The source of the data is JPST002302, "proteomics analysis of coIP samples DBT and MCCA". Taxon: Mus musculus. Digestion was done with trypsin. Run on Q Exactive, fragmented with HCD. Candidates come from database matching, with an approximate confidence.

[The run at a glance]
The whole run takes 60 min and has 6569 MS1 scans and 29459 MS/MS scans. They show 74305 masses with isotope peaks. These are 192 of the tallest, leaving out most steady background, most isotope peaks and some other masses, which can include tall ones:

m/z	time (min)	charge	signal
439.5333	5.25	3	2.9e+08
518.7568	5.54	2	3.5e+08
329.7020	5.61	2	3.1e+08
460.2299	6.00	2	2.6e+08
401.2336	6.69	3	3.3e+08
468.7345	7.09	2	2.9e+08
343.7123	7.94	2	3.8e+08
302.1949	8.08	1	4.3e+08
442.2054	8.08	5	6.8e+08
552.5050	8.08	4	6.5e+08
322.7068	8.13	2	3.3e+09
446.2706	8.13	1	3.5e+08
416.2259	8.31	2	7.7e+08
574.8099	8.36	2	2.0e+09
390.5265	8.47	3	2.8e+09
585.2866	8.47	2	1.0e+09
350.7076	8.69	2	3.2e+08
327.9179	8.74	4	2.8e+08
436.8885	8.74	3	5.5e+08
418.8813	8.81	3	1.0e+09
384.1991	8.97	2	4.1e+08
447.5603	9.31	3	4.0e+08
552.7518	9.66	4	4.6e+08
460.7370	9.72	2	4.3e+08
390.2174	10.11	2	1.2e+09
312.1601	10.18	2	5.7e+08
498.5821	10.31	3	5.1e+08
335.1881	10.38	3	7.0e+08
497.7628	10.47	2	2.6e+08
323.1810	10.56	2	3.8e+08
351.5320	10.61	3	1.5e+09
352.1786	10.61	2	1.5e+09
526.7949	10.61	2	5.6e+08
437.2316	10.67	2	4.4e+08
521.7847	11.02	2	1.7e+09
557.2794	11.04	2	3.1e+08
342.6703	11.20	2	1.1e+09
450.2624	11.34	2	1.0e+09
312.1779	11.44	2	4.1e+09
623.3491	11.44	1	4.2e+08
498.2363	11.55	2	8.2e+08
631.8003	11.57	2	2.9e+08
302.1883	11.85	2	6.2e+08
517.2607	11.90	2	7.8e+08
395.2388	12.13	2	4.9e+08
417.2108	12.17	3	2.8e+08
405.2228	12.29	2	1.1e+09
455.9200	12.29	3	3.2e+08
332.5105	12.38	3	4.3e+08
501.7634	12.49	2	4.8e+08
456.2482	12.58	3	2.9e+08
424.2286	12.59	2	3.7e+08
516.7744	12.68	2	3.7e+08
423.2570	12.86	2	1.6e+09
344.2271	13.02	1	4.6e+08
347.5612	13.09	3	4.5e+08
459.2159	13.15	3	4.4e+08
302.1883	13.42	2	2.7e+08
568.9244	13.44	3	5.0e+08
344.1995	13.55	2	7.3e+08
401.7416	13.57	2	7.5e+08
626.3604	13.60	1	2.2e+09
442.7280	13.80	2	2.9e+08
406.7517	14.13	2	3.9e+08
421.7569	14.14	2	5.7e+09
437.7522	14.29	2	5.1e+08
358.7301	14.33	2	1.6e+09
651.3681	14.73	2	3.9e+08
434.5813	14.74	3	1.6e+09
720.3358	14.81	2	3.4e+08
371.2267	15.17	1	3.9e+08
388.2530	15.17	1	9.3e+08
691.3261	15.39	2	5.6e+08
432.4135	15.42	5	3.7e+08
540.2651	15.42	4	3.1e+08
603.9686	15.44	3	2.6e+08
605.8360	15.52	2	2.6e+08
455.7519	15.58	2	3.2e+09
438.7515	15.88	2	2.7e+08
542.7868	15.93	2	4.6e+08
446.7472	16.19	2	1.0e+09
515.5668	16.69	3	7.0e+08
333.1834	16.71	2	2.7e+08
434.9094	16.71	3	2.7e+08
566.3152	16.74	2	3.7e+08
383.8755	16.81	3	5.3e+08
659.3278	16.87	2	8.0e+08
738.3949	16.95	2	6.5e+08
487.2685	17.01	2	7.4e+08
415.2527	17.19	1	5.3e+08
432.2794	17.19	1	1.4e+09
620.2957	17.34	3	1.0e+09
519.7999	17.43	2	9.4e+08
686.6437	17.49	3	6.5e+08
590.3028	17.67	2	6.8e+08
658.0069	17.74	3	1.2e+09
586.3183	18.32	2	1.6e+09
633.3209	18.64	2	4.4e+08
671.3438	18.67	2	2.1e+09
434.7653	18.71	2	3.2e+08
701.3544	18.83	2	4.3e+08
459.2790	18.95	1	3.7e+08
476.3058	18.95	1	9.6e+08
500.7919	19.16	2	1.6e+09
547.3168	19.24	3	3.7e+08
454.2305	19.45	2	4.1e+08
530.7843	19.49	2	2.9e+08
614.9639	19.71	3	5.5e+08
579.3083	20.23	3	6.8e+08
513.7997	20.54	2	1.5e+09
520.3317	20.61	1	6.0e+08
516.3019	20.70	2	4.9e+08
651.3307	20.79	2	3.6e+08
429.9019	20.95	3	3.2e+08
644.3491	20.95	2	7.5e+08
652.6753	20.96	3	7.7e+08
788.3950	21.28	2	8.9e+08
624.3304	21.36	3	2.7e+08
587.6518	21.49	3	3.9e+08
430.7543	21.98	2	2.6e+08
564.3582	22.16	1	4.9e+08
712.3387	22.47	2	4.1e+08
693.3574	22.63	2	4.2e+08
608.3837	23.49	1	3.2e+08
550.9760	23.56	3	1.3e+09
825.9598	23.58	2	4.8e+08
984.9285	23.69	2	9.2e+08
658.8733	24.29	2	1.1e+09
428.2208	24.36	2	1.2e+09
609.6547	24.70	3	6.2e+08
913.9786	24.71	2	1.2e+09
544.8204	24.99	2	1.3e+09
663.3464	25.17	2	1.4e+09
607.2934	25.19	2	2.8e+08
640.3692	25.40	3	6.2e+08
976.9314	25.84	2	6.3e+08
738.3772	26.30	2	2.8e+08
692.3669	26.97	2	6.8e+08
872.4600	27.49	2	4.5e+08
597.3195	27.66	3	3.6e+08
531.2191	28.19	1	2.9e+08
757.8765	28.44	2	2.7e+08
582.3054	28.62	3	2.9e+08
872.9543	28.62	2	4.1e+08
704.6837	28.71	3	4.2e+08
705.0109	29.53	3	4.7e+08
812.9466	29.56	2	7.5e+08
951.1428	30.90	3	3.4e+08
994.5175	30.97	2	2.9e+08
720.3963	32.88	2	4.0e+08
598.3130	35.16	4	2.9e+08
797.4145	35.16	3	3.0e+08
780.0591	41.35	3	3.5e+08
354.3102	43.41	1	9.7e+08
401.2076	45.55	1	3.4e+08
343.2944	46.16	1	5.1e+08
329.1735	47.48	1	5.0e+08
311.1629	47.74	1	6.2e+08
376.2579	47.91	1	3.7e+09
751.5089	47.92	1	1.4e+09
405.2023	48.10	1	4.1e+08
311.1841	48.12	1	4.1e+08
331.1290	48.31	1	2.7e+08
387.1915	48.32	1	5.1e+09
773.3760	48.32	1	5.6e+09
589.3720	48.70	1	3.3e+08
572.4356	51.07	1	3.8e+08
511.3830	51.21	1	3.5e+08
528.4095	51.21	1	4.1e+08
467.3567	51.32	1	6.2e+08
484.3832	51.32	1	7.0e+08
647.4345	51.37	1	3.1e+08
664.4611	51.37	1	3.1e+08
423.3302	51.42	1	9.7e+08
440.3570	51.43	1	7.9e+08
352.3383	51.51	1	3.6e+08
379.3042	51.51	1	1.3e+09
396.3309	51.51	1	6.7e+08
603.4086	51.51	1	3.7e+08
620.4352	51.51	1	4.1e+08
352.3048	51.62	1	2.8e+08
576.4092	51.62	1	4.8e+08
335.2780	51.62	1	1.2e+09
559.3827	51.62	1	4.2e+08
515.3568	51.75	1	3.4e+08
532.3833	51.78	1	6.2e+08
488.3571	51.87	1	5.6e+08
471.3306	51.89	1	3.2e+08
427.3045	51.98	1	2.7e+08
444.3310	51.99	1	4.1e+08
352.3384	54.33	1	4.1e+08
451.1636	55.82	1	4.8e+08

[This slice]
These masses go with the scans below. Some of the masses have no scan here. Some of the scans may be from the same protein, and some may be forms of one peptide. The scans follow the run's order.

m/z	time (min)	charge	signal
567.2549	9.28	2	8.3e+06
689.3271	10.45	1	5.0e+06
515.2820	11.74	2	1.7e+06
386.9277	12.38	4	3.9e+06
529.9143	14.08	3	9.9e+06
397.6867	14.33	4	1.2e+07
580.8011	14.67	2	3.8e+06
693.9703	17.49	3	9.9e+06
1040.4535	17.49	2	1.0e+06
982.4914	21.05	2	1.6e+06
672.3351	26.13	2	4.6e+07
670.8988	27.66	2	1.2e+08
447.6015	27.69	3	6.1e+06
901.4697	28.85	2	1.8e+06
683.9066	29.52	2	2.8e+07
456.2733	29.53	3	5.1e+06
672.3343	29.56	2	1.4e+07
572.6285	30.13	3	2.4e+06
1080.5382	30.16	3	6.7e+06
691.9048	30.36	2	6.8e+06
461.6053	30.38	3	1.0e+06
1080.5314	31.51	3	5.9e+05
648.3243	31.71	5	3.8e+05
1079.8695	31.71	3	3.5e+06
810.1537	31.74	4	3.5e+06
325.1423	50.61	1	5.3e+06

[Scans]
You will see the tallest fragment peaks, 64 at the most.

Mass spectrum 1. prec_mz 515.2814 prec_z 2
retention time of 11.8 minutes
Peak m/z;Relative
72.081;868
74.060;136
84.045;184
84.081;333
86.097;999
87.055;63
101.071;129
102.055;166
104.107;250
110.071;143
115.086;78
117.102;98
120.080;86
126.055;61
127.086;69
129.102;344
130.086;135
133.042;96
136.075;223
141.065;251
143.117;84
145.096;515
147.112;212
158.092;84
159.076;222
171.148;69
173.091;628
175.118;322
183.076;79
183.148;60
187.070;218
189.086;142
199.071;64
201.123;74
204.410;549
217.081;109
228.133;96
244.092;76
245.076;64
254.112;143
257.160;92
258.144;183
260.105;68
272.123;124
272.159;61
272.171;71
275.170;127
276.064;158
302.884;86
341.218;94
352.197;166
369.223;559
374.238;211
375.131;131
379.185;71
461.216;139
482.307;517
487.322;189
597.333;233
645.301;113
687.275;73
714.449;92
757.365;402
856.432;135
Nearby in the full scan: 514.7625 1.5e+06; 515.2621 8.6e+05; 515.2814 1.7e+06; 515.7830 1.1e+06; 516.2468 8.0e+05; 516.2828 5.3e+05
Annotated peaks: {"147.11": "y1 +K", "275.17": "y2 +Q", "374.24": "y3 +V", "487.32": "y4 +I", "714.45": "y6 +NI", "187.07": "b2 +AD", "129.10": "y1-18", "130.09": "y1-17", "257.16": "y2-18", "258.14": "y2-17", "159.08": "a2", "341.22": "NII internal", "72.08": "imm(V)", "84.05": "imm(E-18)", "84.08": "imm(K-17)", "86.10": "imm(L/I)", "87.06": "imm(N)", "101.07": "imm(Q)", "102.06": "imm(E)"}
Top hit: ADENIIVQK (confidence 0.95)

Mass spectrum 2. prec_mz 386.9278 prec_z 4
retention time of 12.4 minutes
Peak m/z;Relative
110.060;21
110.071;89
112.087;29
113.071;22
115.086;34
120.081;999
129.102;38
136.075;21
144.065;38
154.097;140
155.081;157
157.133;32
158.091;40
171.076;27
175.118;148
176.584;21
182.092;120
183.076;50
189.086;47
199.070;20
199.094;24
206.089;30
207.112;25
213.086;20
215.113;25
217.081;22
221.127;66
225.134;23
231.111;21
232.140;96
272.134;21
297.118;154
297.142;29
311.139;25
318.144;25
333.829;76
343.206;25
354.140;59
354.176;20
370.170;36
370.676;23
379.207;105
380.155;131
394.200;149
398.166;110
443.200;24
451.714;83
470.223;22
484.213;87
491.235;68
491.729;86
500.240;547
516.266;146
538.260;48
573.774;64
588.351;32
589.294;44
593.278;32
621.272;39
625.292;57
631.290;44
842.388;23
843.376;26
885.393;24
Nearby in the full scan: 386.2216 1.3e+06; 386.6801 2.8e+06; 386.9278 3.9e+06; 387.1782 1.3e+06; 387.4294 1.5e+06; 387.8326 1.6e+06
Annotated peaks: {"175.12": "y1 +R", "232.14": "y2 +G", "379.21": "y3 +F", "516.27": "y4 +H", "631.29": "y5 +D", "394.20": "y6(2+) +R", "451.71": "y7(2+) +D", "500.24": "y8(2+) +P", "333.83": "y8(3+)", "573.77": "y9(2+) +F", "183.08": "b2 +(-17.03)-QA", "158.09": "y1-17", "215.11": "y2-17", "885.39": "y7-17", "443.20": "y7-17(2+)", "491.24": "y8-18(2+)", "491.73": "y8-17(2+)", "155.08": "a2", "189.09": "DT-28 internal", "199.07": "DT-18 internal", "213.09": "PD internal", "217.08": "DT internal", "272.13": "DR internal", "484.21": "PDRD internal", "621.27": "PDRDH internal", "110.07": "imm(H)", "112.09": "imm(R-17)", "120.08": "imm(F)"}
Top hit: (-17.03)-QADTFPDRDHFGR (confidence 0.99)

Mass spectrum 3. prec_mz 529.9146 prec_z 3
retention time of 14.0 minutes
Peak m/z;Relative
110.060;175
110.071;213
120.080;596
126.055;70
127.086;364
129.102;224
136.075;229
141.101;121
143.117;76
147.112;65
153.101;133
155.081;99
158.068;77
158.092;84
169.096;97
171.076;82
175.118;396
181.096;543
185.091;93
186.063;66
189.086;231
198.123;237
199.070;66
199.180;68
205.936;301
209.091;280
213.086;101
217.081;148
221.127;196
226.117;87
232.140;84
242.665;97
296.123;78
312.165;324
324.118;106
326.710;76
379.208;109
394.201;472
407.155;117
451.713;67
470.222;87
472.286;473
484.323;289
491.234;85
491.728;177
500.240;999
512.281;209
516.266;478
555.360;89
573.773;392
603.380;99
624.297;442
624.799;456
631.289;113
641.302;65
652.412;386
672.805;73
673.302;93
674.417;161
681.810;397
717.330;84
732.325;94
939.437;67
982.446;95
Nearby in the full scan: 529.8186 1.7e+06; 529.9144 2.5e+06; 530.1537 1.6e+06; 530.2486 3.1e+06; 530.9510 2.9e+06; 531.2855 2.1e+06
Compared with scan 2, this peptide measures about 43.04 Da heavier. Recurring here: that scan's y2, y3, y4, y5, y6(2+), y7(2+), y8(2+) and y9(2+). Shifted by that mass: that scan's b2 to 226.12.
Annotated peaks: {"175.12": "y1 +R", "232.14": "y2 +G", "379.21": "y3 +F", "516.27": "y4 +H", "631.29": "y5 +D", "394.20": "y6(2+) +R", "451.71": "y7(2+) +D", "500.24": "y8(2+) +P", "573.77": "y9(2+) +F", "624.30": "y10(2+) +T", "681.81": "y11(2+) +D", "717.33": "y12(2+) +A", "155.08": "b1 +(+26.02)-Q", "226.12": "b2 +A", "158.09": "y1-17", "982.45": "y8-17", "491.23": "y8-18(2+)", "491.73": "y8-17(2+)", "672.81": "y11-18(2+)", "673.30": "y11-17(2+)", "209.09": "b2-17", "324.12": "b3-17", "939.44": "b8-18", "470.22": "b8-18(2+)", "127.09": "a1", "198.12": "a2", "185.09": "PD-28 internal", "189.09": "DT-28 internal", "199.07": "DT-18 internal", "213.09": "PD internal", "217.08": "DT internal", "110.07": "imm(H)", "120.08": "imm(F)", "624.80": "y10(2+)+i"}
Top hit: (+26.02)-QADTFPDRDHFGR (confidence 0.80)

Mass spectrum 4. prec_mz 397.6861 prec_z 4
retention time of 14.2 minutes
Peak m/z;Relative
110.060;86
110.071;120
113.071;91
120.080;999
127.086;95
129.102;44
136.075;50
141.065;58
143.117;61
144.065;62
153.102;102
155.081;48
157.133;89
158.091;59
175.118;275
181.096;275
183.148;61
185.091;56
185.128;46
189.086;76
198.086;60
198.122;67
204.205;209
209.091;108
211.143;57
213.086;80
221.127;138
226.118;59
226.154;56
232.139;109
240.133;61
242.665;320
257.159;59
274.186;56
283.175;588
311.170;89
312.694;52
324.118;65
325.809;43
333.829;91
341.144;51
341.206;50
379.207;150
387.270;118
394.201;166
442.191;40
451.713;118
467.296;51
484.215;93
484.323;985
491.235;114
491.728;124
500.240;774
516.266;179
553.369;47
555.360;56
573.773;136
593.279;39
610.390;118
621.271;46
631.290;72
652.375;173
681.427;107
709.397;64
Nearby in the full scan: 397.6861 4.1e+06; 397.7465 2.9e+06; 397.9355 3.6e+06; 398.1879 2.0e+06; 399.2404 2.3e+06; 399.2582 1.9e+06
Compared with scan 2, this peptide measures about 43.03 Da heavier. The peaks in common include scan 2's y3, y4, y5, y6(2+), y7(2+), y8(2+), y8(3+) and y9(2+).
Annotated peaks: {"175.12": "y1 +R", "232.14": "y2 +G", "379.21": "y3 +F", "516.27": "y4 +H", "631.29": "y5 +D", "394.20": "y6(2+) +R", "451.71": "y7(2+) +D", "500.24": "y8(2+) +P", "333.83": "y8(3+)", "573.77": "y9(2+) +F", "155.08": "b1 +(+26.02)-Q", "226.12": "b2 +A", "341.14": "b3 +D", "442.19": "b4 +T", "158.09": "y1-17", "491.24": "y8-18(2+)", "491.73": "y8-17(2+)", "209.09": "b2-17", "324.12": "b3-17", "127.09": "a1", "198.12": "a2", "185.09": "PD-28 internal", "213.09": "PD internal", "484.22": "PDRD internal", "621.27": "PDRDH internal", "110.07": "imm(H)", "120.08": "imm(F)"}
Top hit: (+26.02)-QADTFPDRDHFGR (confidence 0.85)

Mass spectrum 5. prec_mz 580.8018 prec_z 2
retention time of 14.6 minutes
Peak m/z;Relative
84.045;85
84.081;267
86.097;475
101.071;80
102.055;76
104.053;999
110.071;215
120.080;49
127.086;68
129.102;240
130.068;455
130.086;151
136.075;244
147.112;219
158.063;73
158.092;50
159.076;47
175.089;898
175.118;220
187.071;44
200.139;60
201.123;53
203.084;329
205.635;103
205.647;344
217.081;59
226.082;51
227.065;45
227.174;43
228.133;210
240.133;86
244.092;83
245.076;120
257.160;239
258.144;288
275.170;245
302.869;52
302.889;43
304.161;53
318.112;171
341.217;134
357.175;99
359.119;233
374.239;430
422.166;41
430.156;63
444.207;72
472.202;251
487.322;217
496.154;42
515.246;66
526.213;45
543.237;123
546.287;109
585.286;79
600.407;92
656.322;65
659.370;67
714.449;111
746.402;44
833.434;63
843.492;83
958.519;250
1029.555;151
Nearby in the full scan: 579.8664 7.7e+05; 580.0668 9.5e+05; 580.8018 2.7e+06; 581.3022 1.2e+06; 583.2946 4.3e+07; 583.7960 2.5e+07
Against scan 1, the neutral mass is about 131.04 Da heavier. Recurring here: scan 1's y1, y2, y3, y4 and y6. Shifted by that mass: that scan's b2 to 318.11 (b3 here).
Annotated peaks: {"147.11": "y1 +K", "275.17": "y2 +Q", "374.24": "y3 +V", "487.32": "y4 +I", "600.41": "y5 +I", "714.45": "y6 +N", "843.49": "y7 +E", "958.52": "y8 +D", "1029.56": "y9 +A", "203.08": "b2 +MA", "318.11": "b3 +D", "129.10": "y1-18", "130.09": "y1-17", "257.16": "y2-18", "258.14": "y2-17", "175.09": "a2", "159.08": "AD-28 internal", "187.07": "AD internal", "200.14": "NI-28 internal", "217.08": "DE-28 internal", "226.08": "EN-18 internal", "227.07": "DE-18 internal", "227.17": "II internal", "228.13": "NI internal", "244.09": "EN internal", "245.08": "DE internal", "341.22": "NII internal", "357.18": "ENI internal", "359.12": "DEN internal", "430.16": "ADEN internal", "472.20": "DENI internal", "84.05": "imm(E-18)", "84.08": "imm(K-17)", "86.10": "imm(L/I)", "101.07": "imm(Q)", "102.06": "imm(E)", "104.05": "imm(M)"}
Top hit: MADENIIVQK (confidence 0.99)

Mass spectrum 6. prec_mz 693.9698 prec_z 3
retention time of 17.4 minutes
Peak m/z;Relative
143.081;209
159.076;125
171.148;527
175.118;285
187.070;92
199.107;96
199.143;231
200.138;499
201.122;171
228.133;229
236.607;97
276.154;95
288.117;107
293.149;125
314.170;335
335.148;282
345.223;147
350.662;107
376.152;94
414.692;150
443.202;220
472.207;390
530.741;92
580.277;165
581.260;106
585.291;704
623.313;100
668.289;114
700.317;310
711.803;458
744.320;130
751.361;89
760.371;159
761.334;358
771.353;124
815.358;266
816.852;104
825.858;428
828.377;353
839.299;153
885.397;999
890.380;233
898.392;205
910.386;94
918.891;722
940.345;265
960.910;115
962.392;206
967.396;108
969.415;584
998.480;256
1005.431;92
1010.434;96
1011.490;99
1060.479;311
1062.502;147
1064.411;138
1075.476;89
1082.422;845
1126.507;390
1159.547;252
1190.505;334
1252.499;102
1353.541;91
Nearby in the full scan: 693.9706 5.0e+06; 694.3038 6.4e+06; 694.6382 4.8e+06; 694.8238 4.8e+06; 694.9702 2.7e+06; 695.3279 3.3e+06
Annotated peaks: {"175.12": "y1 +R", "335.15": "y2 +C(+57.02)", "472.21": "y3 +H", "236.61": "y3(2+)", "585.29": "y4 +L", "293.15": "y4(2+)", "700.32": "y5 +D", "350.66": "y5(2+)", "771.35": "y6 +A", "828.38": "y7 +G", "414.69": "y7(2+)", "885.40": "y8 +G", "443.20": "y8(2+)", "998.48": "y9 +L", "668.29": "y12(2+) +AE(+21.98)D", "711.80": "y13(2+) +S", "761.33": "y14(2+) +V", "825.86": "y15(2+) +E", "890.38": "y16(2+) +E", "918.89": "y17(2+) +G", "969.42": "y18(2+) +T", "143.08": "b2 +AA", "967.40": "b10", "1082.42": "b11 +D", "816.85": "y15-18(2+)", "910.39": "y17-17(2+)", "960.91": "y18-17(2+)", "1064.41": "b11-18", "159.08": "TG internal", "187.07": "GE internal", "228.13": "LGG internal", "288.12": "TGE internal"}
Top hit: AATGEEVSAEDLGGADLHC(+57.02)R, carrying a sodium ion in place of a proton (+21.982 Da) at an undetermined site (confidence 0.90)

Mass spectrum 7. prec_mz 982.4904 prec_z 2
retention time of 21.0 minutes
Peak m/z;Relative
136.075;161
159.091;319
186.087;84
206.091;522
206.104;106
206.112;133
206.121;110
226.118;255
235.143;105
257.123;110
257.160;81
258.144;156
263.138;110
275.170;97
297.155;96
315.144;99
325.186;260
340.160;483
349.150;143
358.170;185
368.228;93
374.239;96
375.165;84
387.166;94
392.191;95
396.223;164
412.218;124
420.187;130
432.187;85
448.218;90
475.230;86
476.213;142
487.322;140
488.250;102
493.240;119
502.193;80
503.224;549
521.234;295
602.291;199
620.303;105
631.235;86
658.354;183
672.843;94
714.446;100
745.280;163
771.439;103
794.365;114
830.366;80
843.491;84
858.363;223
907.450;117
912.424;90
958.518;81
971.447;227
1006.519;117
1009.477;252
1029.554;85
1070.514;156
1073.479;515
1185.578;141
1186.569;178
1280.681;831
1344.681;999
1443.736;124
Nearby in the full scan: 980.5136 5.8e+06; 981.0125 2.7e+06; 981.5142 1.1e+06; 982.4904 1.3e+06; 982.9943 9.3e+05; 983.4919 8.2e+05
Relative to scan 5, the neutral mass is about 803.38 Da heavier. Shared peaks include scan 5's y2, y3, y4, y6, y7, y8 and y9.
Annotated peaks: {"275.17": "y2 +QK", "374.24": "y3 +V", "487.32": "y4 +I", "714.45": "y6 +NI", "843.49": "y7 +E", "958.52": "y8 +D", "1029.55": "y9 +A", "1344.68": "y12 +PAM(+15.99)", "672.84": "y12(2+)", "1443.74": "y13 +V", "358.17": "b5", "521.23": "b6 +Y", "620.30": "b7 +V", "257.16": "y2-18", "258.14": "y2-17", "1280.68": "y12-64", "340.16": "b5-18", "503.22": "b6-18", "602.29": "b7-18", "493.24": "a6", "186.09": "AGG internal", "257.12": "AGGA internal", "349.15": "GGAY internal", "387.17": "PAM(+15.99)A internal", "502.19": "PAM(+15.99)AD internal", "631.24": "PAM(+15.99)ADE internal", "136.08": "imm(Y)"}
Top hit: TAGGAYVPAM(+15.99)ADENIIVQK (confidence 0.95)

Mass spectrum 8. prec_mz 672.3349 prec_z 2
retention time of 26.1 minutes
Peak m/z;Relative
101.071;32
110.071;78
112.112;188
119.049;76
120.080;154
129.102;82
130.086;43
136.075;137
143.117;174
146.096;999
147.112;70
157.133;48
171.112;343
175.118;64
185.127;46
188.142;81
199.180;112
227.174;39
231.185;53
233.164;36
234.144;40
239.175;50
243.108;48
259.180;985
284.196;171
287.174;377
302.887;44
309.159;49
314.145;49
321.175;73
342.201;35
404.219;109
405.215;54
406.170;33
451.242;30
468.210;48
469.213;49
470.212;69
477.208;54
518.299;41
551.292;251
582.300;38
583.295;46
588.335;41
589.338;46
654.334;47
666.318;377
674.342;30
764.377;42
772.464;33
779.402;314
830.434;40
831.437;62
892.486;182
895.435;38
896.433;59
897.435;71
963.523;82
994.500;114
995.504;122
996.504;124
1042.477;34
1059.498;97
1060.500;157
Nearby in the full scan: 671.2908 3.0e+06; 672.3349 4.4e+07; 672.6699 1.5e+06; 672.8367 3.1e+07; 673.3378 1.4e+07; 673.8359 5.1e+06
Annotated peaks: {"147.11": "y1 +K", "234.14": "y2 +S", "321.18": "y3 +S", "468.21": "y4 +M(+15.99)", "287.17": "b2 +(+26.02)-IF", "129.10": "y1-18", "130.09": "y1-17", "588.34": "y6-64", "830.43": "y8-64", "112.11": "a1", "259.18": "a2", "314.15": "NQA internal", "406.17": "YNQ internal", "477.21": "YNQA internal", "101.07": "imm(Q)", "120.08": "imm(F)", "136.08": "imm(Y)"}
Top hit: (+26.02)-IFYNQAIM(+15.99)SSK (confidence 0.55)

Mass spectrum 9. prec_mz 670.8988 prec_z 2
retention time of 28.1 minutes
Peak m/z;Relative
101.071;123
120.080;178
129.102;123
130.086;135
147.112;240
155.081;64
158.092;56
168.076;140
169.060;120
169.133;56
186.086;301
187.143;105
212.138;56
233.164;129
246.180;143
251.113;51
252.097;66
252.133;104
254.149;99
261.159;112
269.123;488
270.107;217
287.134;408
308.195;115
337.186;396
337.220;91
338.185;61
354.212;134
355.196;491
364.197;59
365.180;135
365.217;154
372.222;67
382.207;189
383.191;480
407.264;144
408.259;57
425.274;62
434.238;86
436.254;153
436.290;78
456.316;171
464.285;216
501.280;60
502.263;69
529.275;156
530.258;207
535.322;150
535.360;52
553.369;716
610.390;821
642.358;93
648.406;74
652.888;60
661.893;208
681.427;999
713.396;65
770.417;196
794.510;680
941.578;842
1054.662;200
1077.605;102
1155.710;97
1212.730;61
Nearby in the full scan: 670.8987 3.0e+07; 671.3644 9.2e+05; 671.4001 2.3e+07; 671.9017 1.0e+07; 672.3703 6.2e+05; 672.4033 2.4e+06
Annotated peaks: {"147.11": "y1 +K", "246.18": "y2 +V", "456.32": "y4 +PL", "553.37": "y5 +P", "610.39": "y6 +G", "681.43": "y7 +A", "794.51": "y8 +L", "941.58": "y9 +F", "1054.66": "y10 +I", "1155.71": "y11 +T", "1212.73": "y12 +G", "186.09": "b2 +QG", "287.13": "b3 +T", "129.10": "y1-18", "130.09": "y1-17", "168.08": "b2-18", "169.06": "b2-17", "269.12": "b3-18", "270.11": "b3-17", "382.21": "b4-18", "383.19": "b4-17", "529.28": "b5-18", "530.26": "b5-17", "642.36": "b6-18", "713.40": "b7-18", "770.42": "b8-18", "1077.61": "b11-18", "101.07": "a1", "158.09": "a2", "661.89": "precursor-18(2+)", "155.08": "GP internal", "233.16": "IF-28 internal", "252.13": "GPP internal", "261.16": "IF internal", "308.20": "PPL internal", "365.22": "GPPL internal", "407.26": "PPLV internal", "120.08": "imm(F)"}
Top hit: QGTIFLAGPPLVK (confidence 0.99)

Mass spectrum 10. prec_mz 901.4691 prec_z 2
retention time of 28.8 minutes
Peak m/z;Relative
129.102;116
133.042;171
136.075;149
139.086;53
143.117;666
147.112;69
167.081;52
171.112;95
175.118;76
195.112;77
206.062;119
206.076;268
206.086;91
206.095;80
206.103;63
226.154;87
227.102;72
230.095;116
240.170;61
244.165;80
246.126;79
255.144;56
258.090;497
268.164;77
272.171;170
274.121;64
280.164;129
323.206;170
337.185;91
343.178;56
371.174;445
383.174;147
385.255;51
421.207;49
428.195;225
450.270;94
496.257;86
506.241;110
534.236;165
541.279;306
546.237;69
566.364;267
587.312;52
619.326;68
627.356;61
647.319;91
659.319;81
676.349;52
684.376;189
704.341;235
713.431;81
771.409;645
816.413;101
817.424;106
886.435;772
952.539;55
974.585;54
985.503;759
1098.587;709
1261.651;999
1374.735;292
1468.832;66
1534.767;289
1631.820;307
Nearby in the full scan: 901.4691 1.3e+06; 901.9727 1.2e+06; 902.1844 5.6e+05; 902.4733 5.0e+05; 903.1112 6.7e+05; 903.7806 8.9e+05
Annotated peaks: {"175.12": "y1 +R", "272.17": "y2 +P", "385.26": "y3 +L", "627.36": "y6 +GAN", "684.38": "y7 +G", "771.41": "y8 +S", "886.44": "y9 +D", "985.50": "y10 +V", "1098.59": "y11 +L", "1261.65": "y12 +Y", "1374.74": "y13 +I", "1534.77": "y14 +C(+57.02)", "1631.82": "y15 +P", "816.41": "y15(2+)", "171.11": "b1 +(+57.02)-L", "268.16": "b2 +P", "428.20": "b3 +C(+57.02)", "541.28": "b4 +I", "704.34": "b5 +Y", "817.42": "b6 +L", "255.14": "y2-17", "143.12": "a1", "240.17": "a2", "676.35": "a5", "230.10": "PC(+57.02)-28 internal", "246.13": "C(+57.02)I-28 internal", "258.09": "PC(+57.02) internal", "274.12": "C(+57.02)I internal", "371.17": "PC(+57.02)I internal", "534.24": "PC(+57.02)IY internal", "647.32": "PC(+57.02)IYL internal", "133.04": "imm(C(cam))", "136.08": "imm(Y)"}
Top hit: (+57.02)-LPC(+57.02)IYLVDSGGANLPR (confidence 0.85)

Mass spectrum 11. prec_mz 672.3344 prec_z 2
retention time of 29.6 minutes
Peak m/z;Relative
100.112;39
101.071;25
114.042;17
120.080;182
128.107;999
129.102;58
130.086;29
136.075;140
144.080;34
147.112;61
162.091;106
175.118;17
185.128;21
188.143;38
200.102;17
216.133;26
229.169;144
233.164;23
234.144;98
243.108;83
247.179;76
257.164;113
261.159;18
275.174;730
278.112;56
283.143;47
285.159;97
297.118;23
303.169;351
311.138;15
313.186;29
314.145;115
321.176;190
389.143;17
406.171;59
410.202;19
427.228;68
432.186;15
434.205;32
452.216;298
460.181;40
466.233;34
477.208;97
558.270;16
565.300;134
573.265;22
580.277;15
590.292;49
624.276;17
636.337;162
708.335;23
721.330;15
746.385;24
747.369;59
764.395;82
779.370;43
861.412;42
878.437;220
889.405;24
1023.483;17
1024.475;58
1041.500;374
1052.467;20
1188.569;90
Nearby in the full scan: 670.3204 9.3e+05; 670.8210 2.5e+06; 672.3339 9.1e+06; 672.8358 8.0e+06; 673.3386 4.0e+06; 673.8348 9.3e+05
Annotated peaks: {"147.11": "y1 +K", "234.14": "y2 +S", "321.18": "y3 +S", "452.22": "y4 +M", "565.30": "y5 +I", "636.34": "y6 +A", "764.40": "y7 +Q", "878.44": "y8 +N", "1041.50": "y9 +Y", "1188.57": "y10 +F", "303.17": "b2 +(+42.01)-IF", "466.23": "b3 +Y", "580.28": "b4 +N", "708.34": "b5 +Q", "779.37": "b6 +A", "129.10": "y1-18", "130.09": "y1-17", "216.13": "y2-18", "434.21": "y4-18", "746.39": "y7-18", "747.37": "y7-17", "861.41": "y8-17", "1024.48": "y9-17", "285.16": "b2-18", "128.11": "a1", "275.17": "a2", "185.13": "AI internal", "200.10": "QA internal", "243.11": "NQ internal", "278.11": "YN internal", "283.14": "FY-28 internal", "311.14": "FY internal", "313.19": "QAI internal", "314.15": "NQA internal", "406.17": "YNQ internal", "427.23": "NQAI internal", "477.21": "YNQA internal", "101.07": "imm(Q)", "120.08": "imm(F)", "136.08": "imm(Y)"}
Top hit: (+42.01)-IFYNQAIMSSK (confidence 0.85)

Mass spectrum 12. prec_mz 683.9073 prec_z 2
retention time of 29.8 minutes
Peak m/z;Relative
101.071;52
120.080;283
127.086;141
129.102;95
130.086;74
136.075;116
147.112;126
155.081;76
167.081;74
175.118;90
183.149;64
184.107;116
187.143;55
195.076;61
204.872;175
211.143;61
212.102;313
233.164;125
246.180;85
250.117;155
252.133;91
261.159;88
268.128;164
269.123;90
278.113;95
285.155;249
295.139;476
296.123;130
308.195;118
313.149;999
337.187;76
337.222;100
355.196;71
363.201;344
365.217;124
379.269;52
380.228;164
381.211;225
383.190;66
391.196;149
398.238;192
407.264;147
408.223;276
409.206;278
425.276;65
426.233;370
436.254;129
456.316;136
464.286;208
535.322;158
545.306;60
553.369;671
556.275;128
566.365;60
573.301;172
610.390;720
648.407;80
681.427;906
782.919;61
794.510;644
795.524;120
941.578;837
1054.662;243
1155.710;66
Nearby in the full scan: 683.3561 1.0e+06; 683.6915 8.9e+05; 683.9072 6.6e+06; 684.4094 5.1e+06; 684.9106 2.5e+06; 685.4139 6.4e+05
Relative to scan 9, this peptide measures about 26.02 Da heavier. The peaks in common include scan 9's y4, y5, y6, y7, y8, y9, y10 and y11. Moved by the same mass: that scan's b2 to 212.10, b3 to 313.15.
Annotated peaks: {"147.11": "y1 +K", "246.18": "y2 +V", "456.32": "y4 +PL", "553.37": "y5 +P", "610.39": "y6 +G", "681.43": "y7 +A", "794.51": "y8 +L", "941.58": "y9 +F", "1054.66": "y10 +I", "1155.71": "y11 +T", "155.08": "b1 +(+26.02)-Q", "212.10": "b2 +G", "313.15": "b3 +T", "426.23": "b4 +I", "573.30": "b5 +F", "129.10": "y1-18", "130.09": "y1-17", "195.08": "b2-17", "295.14": "b3-18", "296.12": "b3-17", "408.22": "b4-18", "409.21": "b4-17", "556.28": "b5-17", "127.09": "a1", "184.11": "a2", "285.16": "a3", "398.24": "a4", "545.31": "a5", "183.15": "PL-28 internal", "211.14": "PL internal", "233.16": "IF-28 internal", "252.13": "GPP internal", "261.16": "IF internal", "308.20": "PPL internal", "365.22": "GPPL internal", "407.26": "PPLV internal", "101.07": "imm(Q)", "120.08": "imm(F)"}
Top hit: (+26.02)-QGTIFLAGPPLVK (confidence 0.90)

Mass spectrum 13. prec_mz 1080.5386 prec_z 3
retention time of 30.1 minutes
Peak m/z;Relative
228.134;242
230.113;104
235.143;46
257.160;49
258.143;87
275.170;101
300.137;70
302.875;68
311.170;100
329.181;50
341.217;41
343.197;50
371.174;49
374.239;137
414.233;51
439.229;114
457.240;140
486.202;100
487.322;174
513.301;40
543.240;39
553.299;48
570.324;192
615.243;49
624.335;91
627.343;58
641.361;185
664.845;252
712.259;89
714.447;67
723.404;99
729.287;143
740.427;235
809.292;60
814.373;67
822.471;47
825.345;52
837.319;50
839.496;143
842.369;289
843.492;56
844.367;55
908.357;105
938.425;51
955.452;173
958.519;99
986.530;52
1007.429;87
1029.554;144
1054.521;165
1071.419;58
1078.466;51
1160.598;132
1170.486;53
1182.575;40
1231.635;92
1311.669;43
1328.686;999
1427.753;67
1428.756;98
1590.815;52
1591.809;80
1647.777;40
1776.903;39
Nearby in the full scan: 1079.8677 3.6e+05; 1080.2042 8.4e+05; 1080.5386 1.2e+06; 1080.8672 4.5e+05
Annotated peaks: {"275.17": "y2 +QK", "374.24": "y3 +V", "487.32": "y4 +I", "714.45": "y6 +NI", "843.49": "y7 +E", "958.52": "y8 +D", "1029.55": "y9 +A", "1160.60": "y10 +M", "1231.64": "y11 +A", "1328.69": "y12 +P", "664.85": "y12(2+)", "1427.75": "y13 +V", "1590.82": "y14 +Y", "228.13": "b2 +NI", "329.18": "b3 +T", "457.24": "b4 +Q", "570.32": "b5 +I", "641.36": "b6 +A", "740.43": "b7 +V", "839.50": "b8 +V", "986.53": "b9 +M(+15.99)", "1647.78": "b17", "257.16": "y2-18", "258.14": "y2-17", "1311.67": "y12-17", "311.17": "b3-18", "439.23": "b4-18", "553.30": "b5-17", "624.34": "b6-17", "723.40": "b7-17", "822.47": "b8-17", "230.11": "TQ internal", "300.14": "PAM internal", "341.22": "NII internal", "343.20": "ITQ internal", "371.17": "PAMA internal", "414.23": "TQIA internal", "486.20": "PAMAD internal", "615.24": "PAMADE internal", "1428.76": "y13+i", "1591.81": "y14+i"}
Top hit: NITQIAVVM(+15.99)GSC(+57.02)TAGGAYVPAMADENIIVQK at M+2 (confidence 0.99)

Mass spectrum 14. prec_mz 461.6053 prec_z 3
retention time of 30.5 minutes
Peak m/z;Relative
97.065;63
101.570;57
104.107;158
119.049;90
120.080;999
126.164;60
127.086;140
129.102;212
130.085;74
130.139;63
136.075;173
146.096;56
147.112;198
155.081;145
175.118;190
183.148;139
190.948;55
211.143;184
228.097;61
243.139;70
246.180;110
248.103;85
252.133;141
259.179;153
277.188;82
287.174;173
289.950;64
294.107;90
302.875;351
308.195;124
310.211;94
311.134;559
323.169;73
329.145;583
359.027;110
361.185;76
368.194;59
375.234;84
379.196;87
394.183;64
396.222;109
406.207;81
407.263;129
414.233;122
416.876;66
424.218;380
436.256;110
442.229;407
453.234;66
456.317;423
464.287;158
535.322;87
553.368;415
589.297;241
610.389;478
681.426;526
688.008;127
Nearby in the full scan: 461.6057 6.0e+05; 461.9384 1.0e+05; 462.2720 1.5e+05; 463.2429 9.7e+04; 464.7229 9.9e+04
Against scan 9, the neutral mass is about 42.01 Da heavier. Shared peaks include that scan's y1, y2, y4, y5, y6 and y7. Shifted by that mass: scan 9's b2 to 228.10, b3 to 329.15.
Annotated peaks: {"147.11": "y1 +K", "246.18": "y2 +V", "456.32": "y4 +PL", "553.37": "y5 +P", "277.19": "y5(2+)", "610.39": "y6 +G", "681.43": "y7 +A", "228.10": "b2 +(+42.01)-QG", "329.15": "b3 +T", "442.23": "b4 +I", "589.30": "b5 +F", "129.10": "y1-18", "130.09": "y1-17", "311.13": "b3-18", "424.22": "b4-18", "414.23": "a4", "127.09": "GP-28 internal", "155.08": "GP internal", "183.15": "PL-28 internal", "211.14": "PL internal", "252.13": "GPP internal", "308.20": "PPL internal", "310.21": "PLV internal", "323.17": "AGPP internal", "407.26": "PPLV internal", "120.08": "imm(F)"}
Top hit: (+42.01)-QGTIFLAGPPLVK (confidence 0.90)

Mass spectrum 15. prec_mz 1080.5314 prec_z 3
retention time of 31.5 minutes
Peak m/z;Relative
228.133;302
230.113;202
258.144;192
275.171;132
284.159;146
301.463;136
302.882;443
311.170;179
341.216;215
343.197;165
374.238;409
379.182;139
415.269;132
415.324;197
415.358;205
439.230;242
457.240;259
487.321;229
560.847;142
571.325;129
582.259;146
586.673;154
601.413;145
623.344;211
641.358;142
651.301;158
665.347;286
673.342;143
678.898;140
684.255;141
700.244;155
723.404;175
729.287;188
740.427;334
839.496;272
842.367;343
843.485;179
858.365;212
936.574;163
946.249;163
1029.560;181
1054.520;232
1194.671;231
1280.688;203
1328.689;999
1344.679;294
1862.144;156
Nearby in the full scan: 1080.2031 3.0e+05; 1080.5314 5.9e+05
Annotated peaks: {"275.17": "y2 +QK", "374.24": "y3 +V", "487.32": "y4 +I", "843.49": "y7 +ENI", "1029.56": "y9 +AD", "1328.69": "y12 +PAM", "228.13": "b2 +NI", "457.24": "b4 +TQ", "641.36": "b6 +IA", "740.43": "b7 +V", "839.50": "b8 +V", "258.14": "y2-17", "311.17": "b3-18", "439.23": "b4-18", "623.34": "b6-18", "723.40": "b7-17", "230.11": "TQ internal", "341.22": "NII internal", "343.20": "ITQ internal"}
Top hit: NITQIAVVM(+15.99)GSC(+57.02)TAGGAYVPAMADENIIVQK at M+2 (confidence 0.70) / NITQIAVVMGSC(+57.02)TAGGAYVPAM(+15.99)ADENIIVQK at M+2 (confidence 0.15)
Positional isomers that this scan does not fully resolve.

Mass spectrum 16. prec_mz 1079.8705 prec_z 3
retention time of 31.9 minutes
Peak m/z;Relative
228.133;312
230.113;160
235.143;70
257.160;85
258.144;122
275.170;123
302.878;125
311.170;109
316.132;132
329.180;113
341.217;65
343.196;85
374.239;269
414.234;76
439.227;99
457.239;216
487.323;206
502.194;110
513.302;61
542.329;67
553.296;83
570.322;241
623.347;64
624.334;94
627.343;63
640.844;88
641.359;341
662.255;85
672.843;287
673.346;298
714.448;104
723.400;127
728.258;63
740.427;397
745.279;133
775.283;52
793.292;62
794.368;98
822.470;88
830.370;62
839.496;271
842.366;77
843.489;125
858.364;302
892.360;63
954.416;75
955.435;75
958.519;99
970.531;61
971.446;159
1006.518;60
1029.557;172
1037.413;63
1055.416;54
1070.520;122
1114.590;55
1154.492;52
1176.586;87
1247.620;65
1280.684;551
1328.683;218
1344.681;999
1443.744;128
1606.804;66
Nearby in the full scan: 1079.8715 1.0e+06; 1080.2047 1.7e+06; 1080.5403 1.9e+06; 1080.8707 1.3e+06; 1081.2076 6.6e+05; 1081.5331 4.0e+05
Against scan 7, the neutral mass is about 1273.62 Da heavier. Recurring here: that scan's y4, y6, y7, y8, y9, y12, y12(2+) and y13.
Annotated peaks: {"275.17": "y2 +QK", "374.24": "y3 +V", "487.32": "y4 +I", "714.45": "y6 +NI", "843.49": "y7 +E", "958.52": "y8 +D", "1029.56": "y9 +A", "1176.59": "y10 +M(+15.99)", "1247.62": "y11 +A", "1344.68": "y12 +P", "672.84": "y12(2+)", "1443.74": "y13 +V", "1606.80": "y14 +Y", "228.13": "b2 +NI", "329.18": "b3 +T", "457.24": "b4 +Q", "570.32": "b5 +I", "641.36": "b6 +A", "740.43": "b7 +V", "839.50": "b8 +V", "970.53": "b9 +M", "1114.59": "b11 +GS", "257.16": "y2-18", "258.14": "y2-17", "1280.68": "y12-64", "640.84": "y12-64(2+)", "311.17": "b3-18", "439.23": "b4-18", "553.30": "b5-17", "623.35": "b6-18", "624.33": "b6-17", "723.40": "b7-17", "822.47": "b8-17", "542.33": "a5", "230.11": "TQ internal", "316.13": "PAM(+15.99) internal", "341.22": "NII internal", "343.20": "ITQ internal", "414.23": "TQIA internal", "502.19": "PAM(+15.99)AD internal", "673.35": "y12(2+)+i"}
Top hit: NITQIAVVMGSC(+57.02)TAGGAYVPAM(+15.99)ADENIIVQK (confidence 0.99)

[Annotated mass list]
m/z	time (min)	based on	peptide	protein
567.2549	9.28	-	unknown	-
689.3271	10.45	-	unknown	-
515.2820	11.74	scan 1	ADENIIVQK	Mccc2
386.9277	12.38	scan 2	(-17.03)-QADTFPDRDHFGR	Mccc2
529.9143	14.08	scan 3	(+26.02)-QADTFPDRDHFGR (uncertain)	Mccc2, if the peptide is right
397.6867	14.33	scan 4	(+26.02)-QADTFPDRDHFGR	Mccc2
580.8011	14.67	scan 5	MADENIIVQK	Mccc2
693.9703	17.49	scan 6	AATGEEVSAEDLGGADLHC(+57.02)R and a sodium ion in place of a proton (+21.982 Da), position not fixed by the fragments	Mccc2
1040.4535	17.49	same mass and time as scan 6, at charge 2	AATGEEVSAEDLGGADLHC(+57.02)R, carrying a sodium ion in place of a proton (+21.982 Da) at an undetermined site	Mccc2
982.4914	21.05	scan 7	TAGGAYVPAM(+15.99)ADENIIVQK	Mccc2
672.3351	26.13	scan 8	(+26.02)-IFYNQAIM(+15.99)SSK (uncertain)	Mccc2, if the peptide is right
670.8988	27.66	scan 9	QGTIFLAGPPLVK	Mccc2
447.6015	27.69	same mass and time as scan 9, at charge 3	QGTIFLAGPPLVK	Mccc2
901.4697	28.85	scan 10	(+57.02)-LPC(+57.02)IYLVDSGGANLPR	Mccc2
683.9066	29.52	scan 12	(+26.02)-QGTIFLAGPPLVK	Mccc2
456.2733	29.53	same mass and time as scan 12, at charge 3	(+26.02)-QGTIFLAGPPLVK	Mccc2
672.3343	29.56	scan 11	(+42.01)-IFYNQAIMSSK	Mccc2
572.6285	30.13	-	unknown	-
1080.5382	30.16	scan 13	NITQIAVVM(+15.99)GSC(+57.02)TAGGAYVPAMADENIIVQK at M+2	Mccc2
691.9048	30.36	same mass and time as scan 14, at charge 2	(+42.01)-QGTIFLAGPPLVK	Mccc2
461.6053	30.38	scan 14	(+42.01)-QGTIFLAGPPLVK	Mccc2
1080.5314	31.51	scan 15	NITQIAVVM(+15.99)GSC(+57.02)TAGGAYVPAMADENIIVQK at M+2 (site uncertain)	Mccc2
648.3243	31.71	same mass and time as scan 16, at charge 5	NITQIAVVMGSC(+57.02)TAGGAYVPAM(+15.99)ADENIIVQK	Mccc2
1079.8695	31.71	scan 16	NITQIAVVMGSC(+57.02)TAGGAYVPAM(+15.99)ADENIIVQK	Mccc2
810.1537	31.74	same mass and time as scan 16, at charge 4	NITQIAVVMGSC(+57.02)TAGGAYVPAM(+15.99)ADENIIVQK	Mccc2
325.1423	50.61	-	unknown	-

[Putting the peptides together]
- Scans 1, 2, 4, 5, 6, 7, 9, 10, 11, 12, 13, 14, 15 and 16: 9 peptides of Methylcrotonoyl-CoA carboxylase beta chain, mitochondrial (Mccc2, Q3ULD5). These scans cover residues 165-268 of its 563 residues. Scans 3 and 8 may belong here too.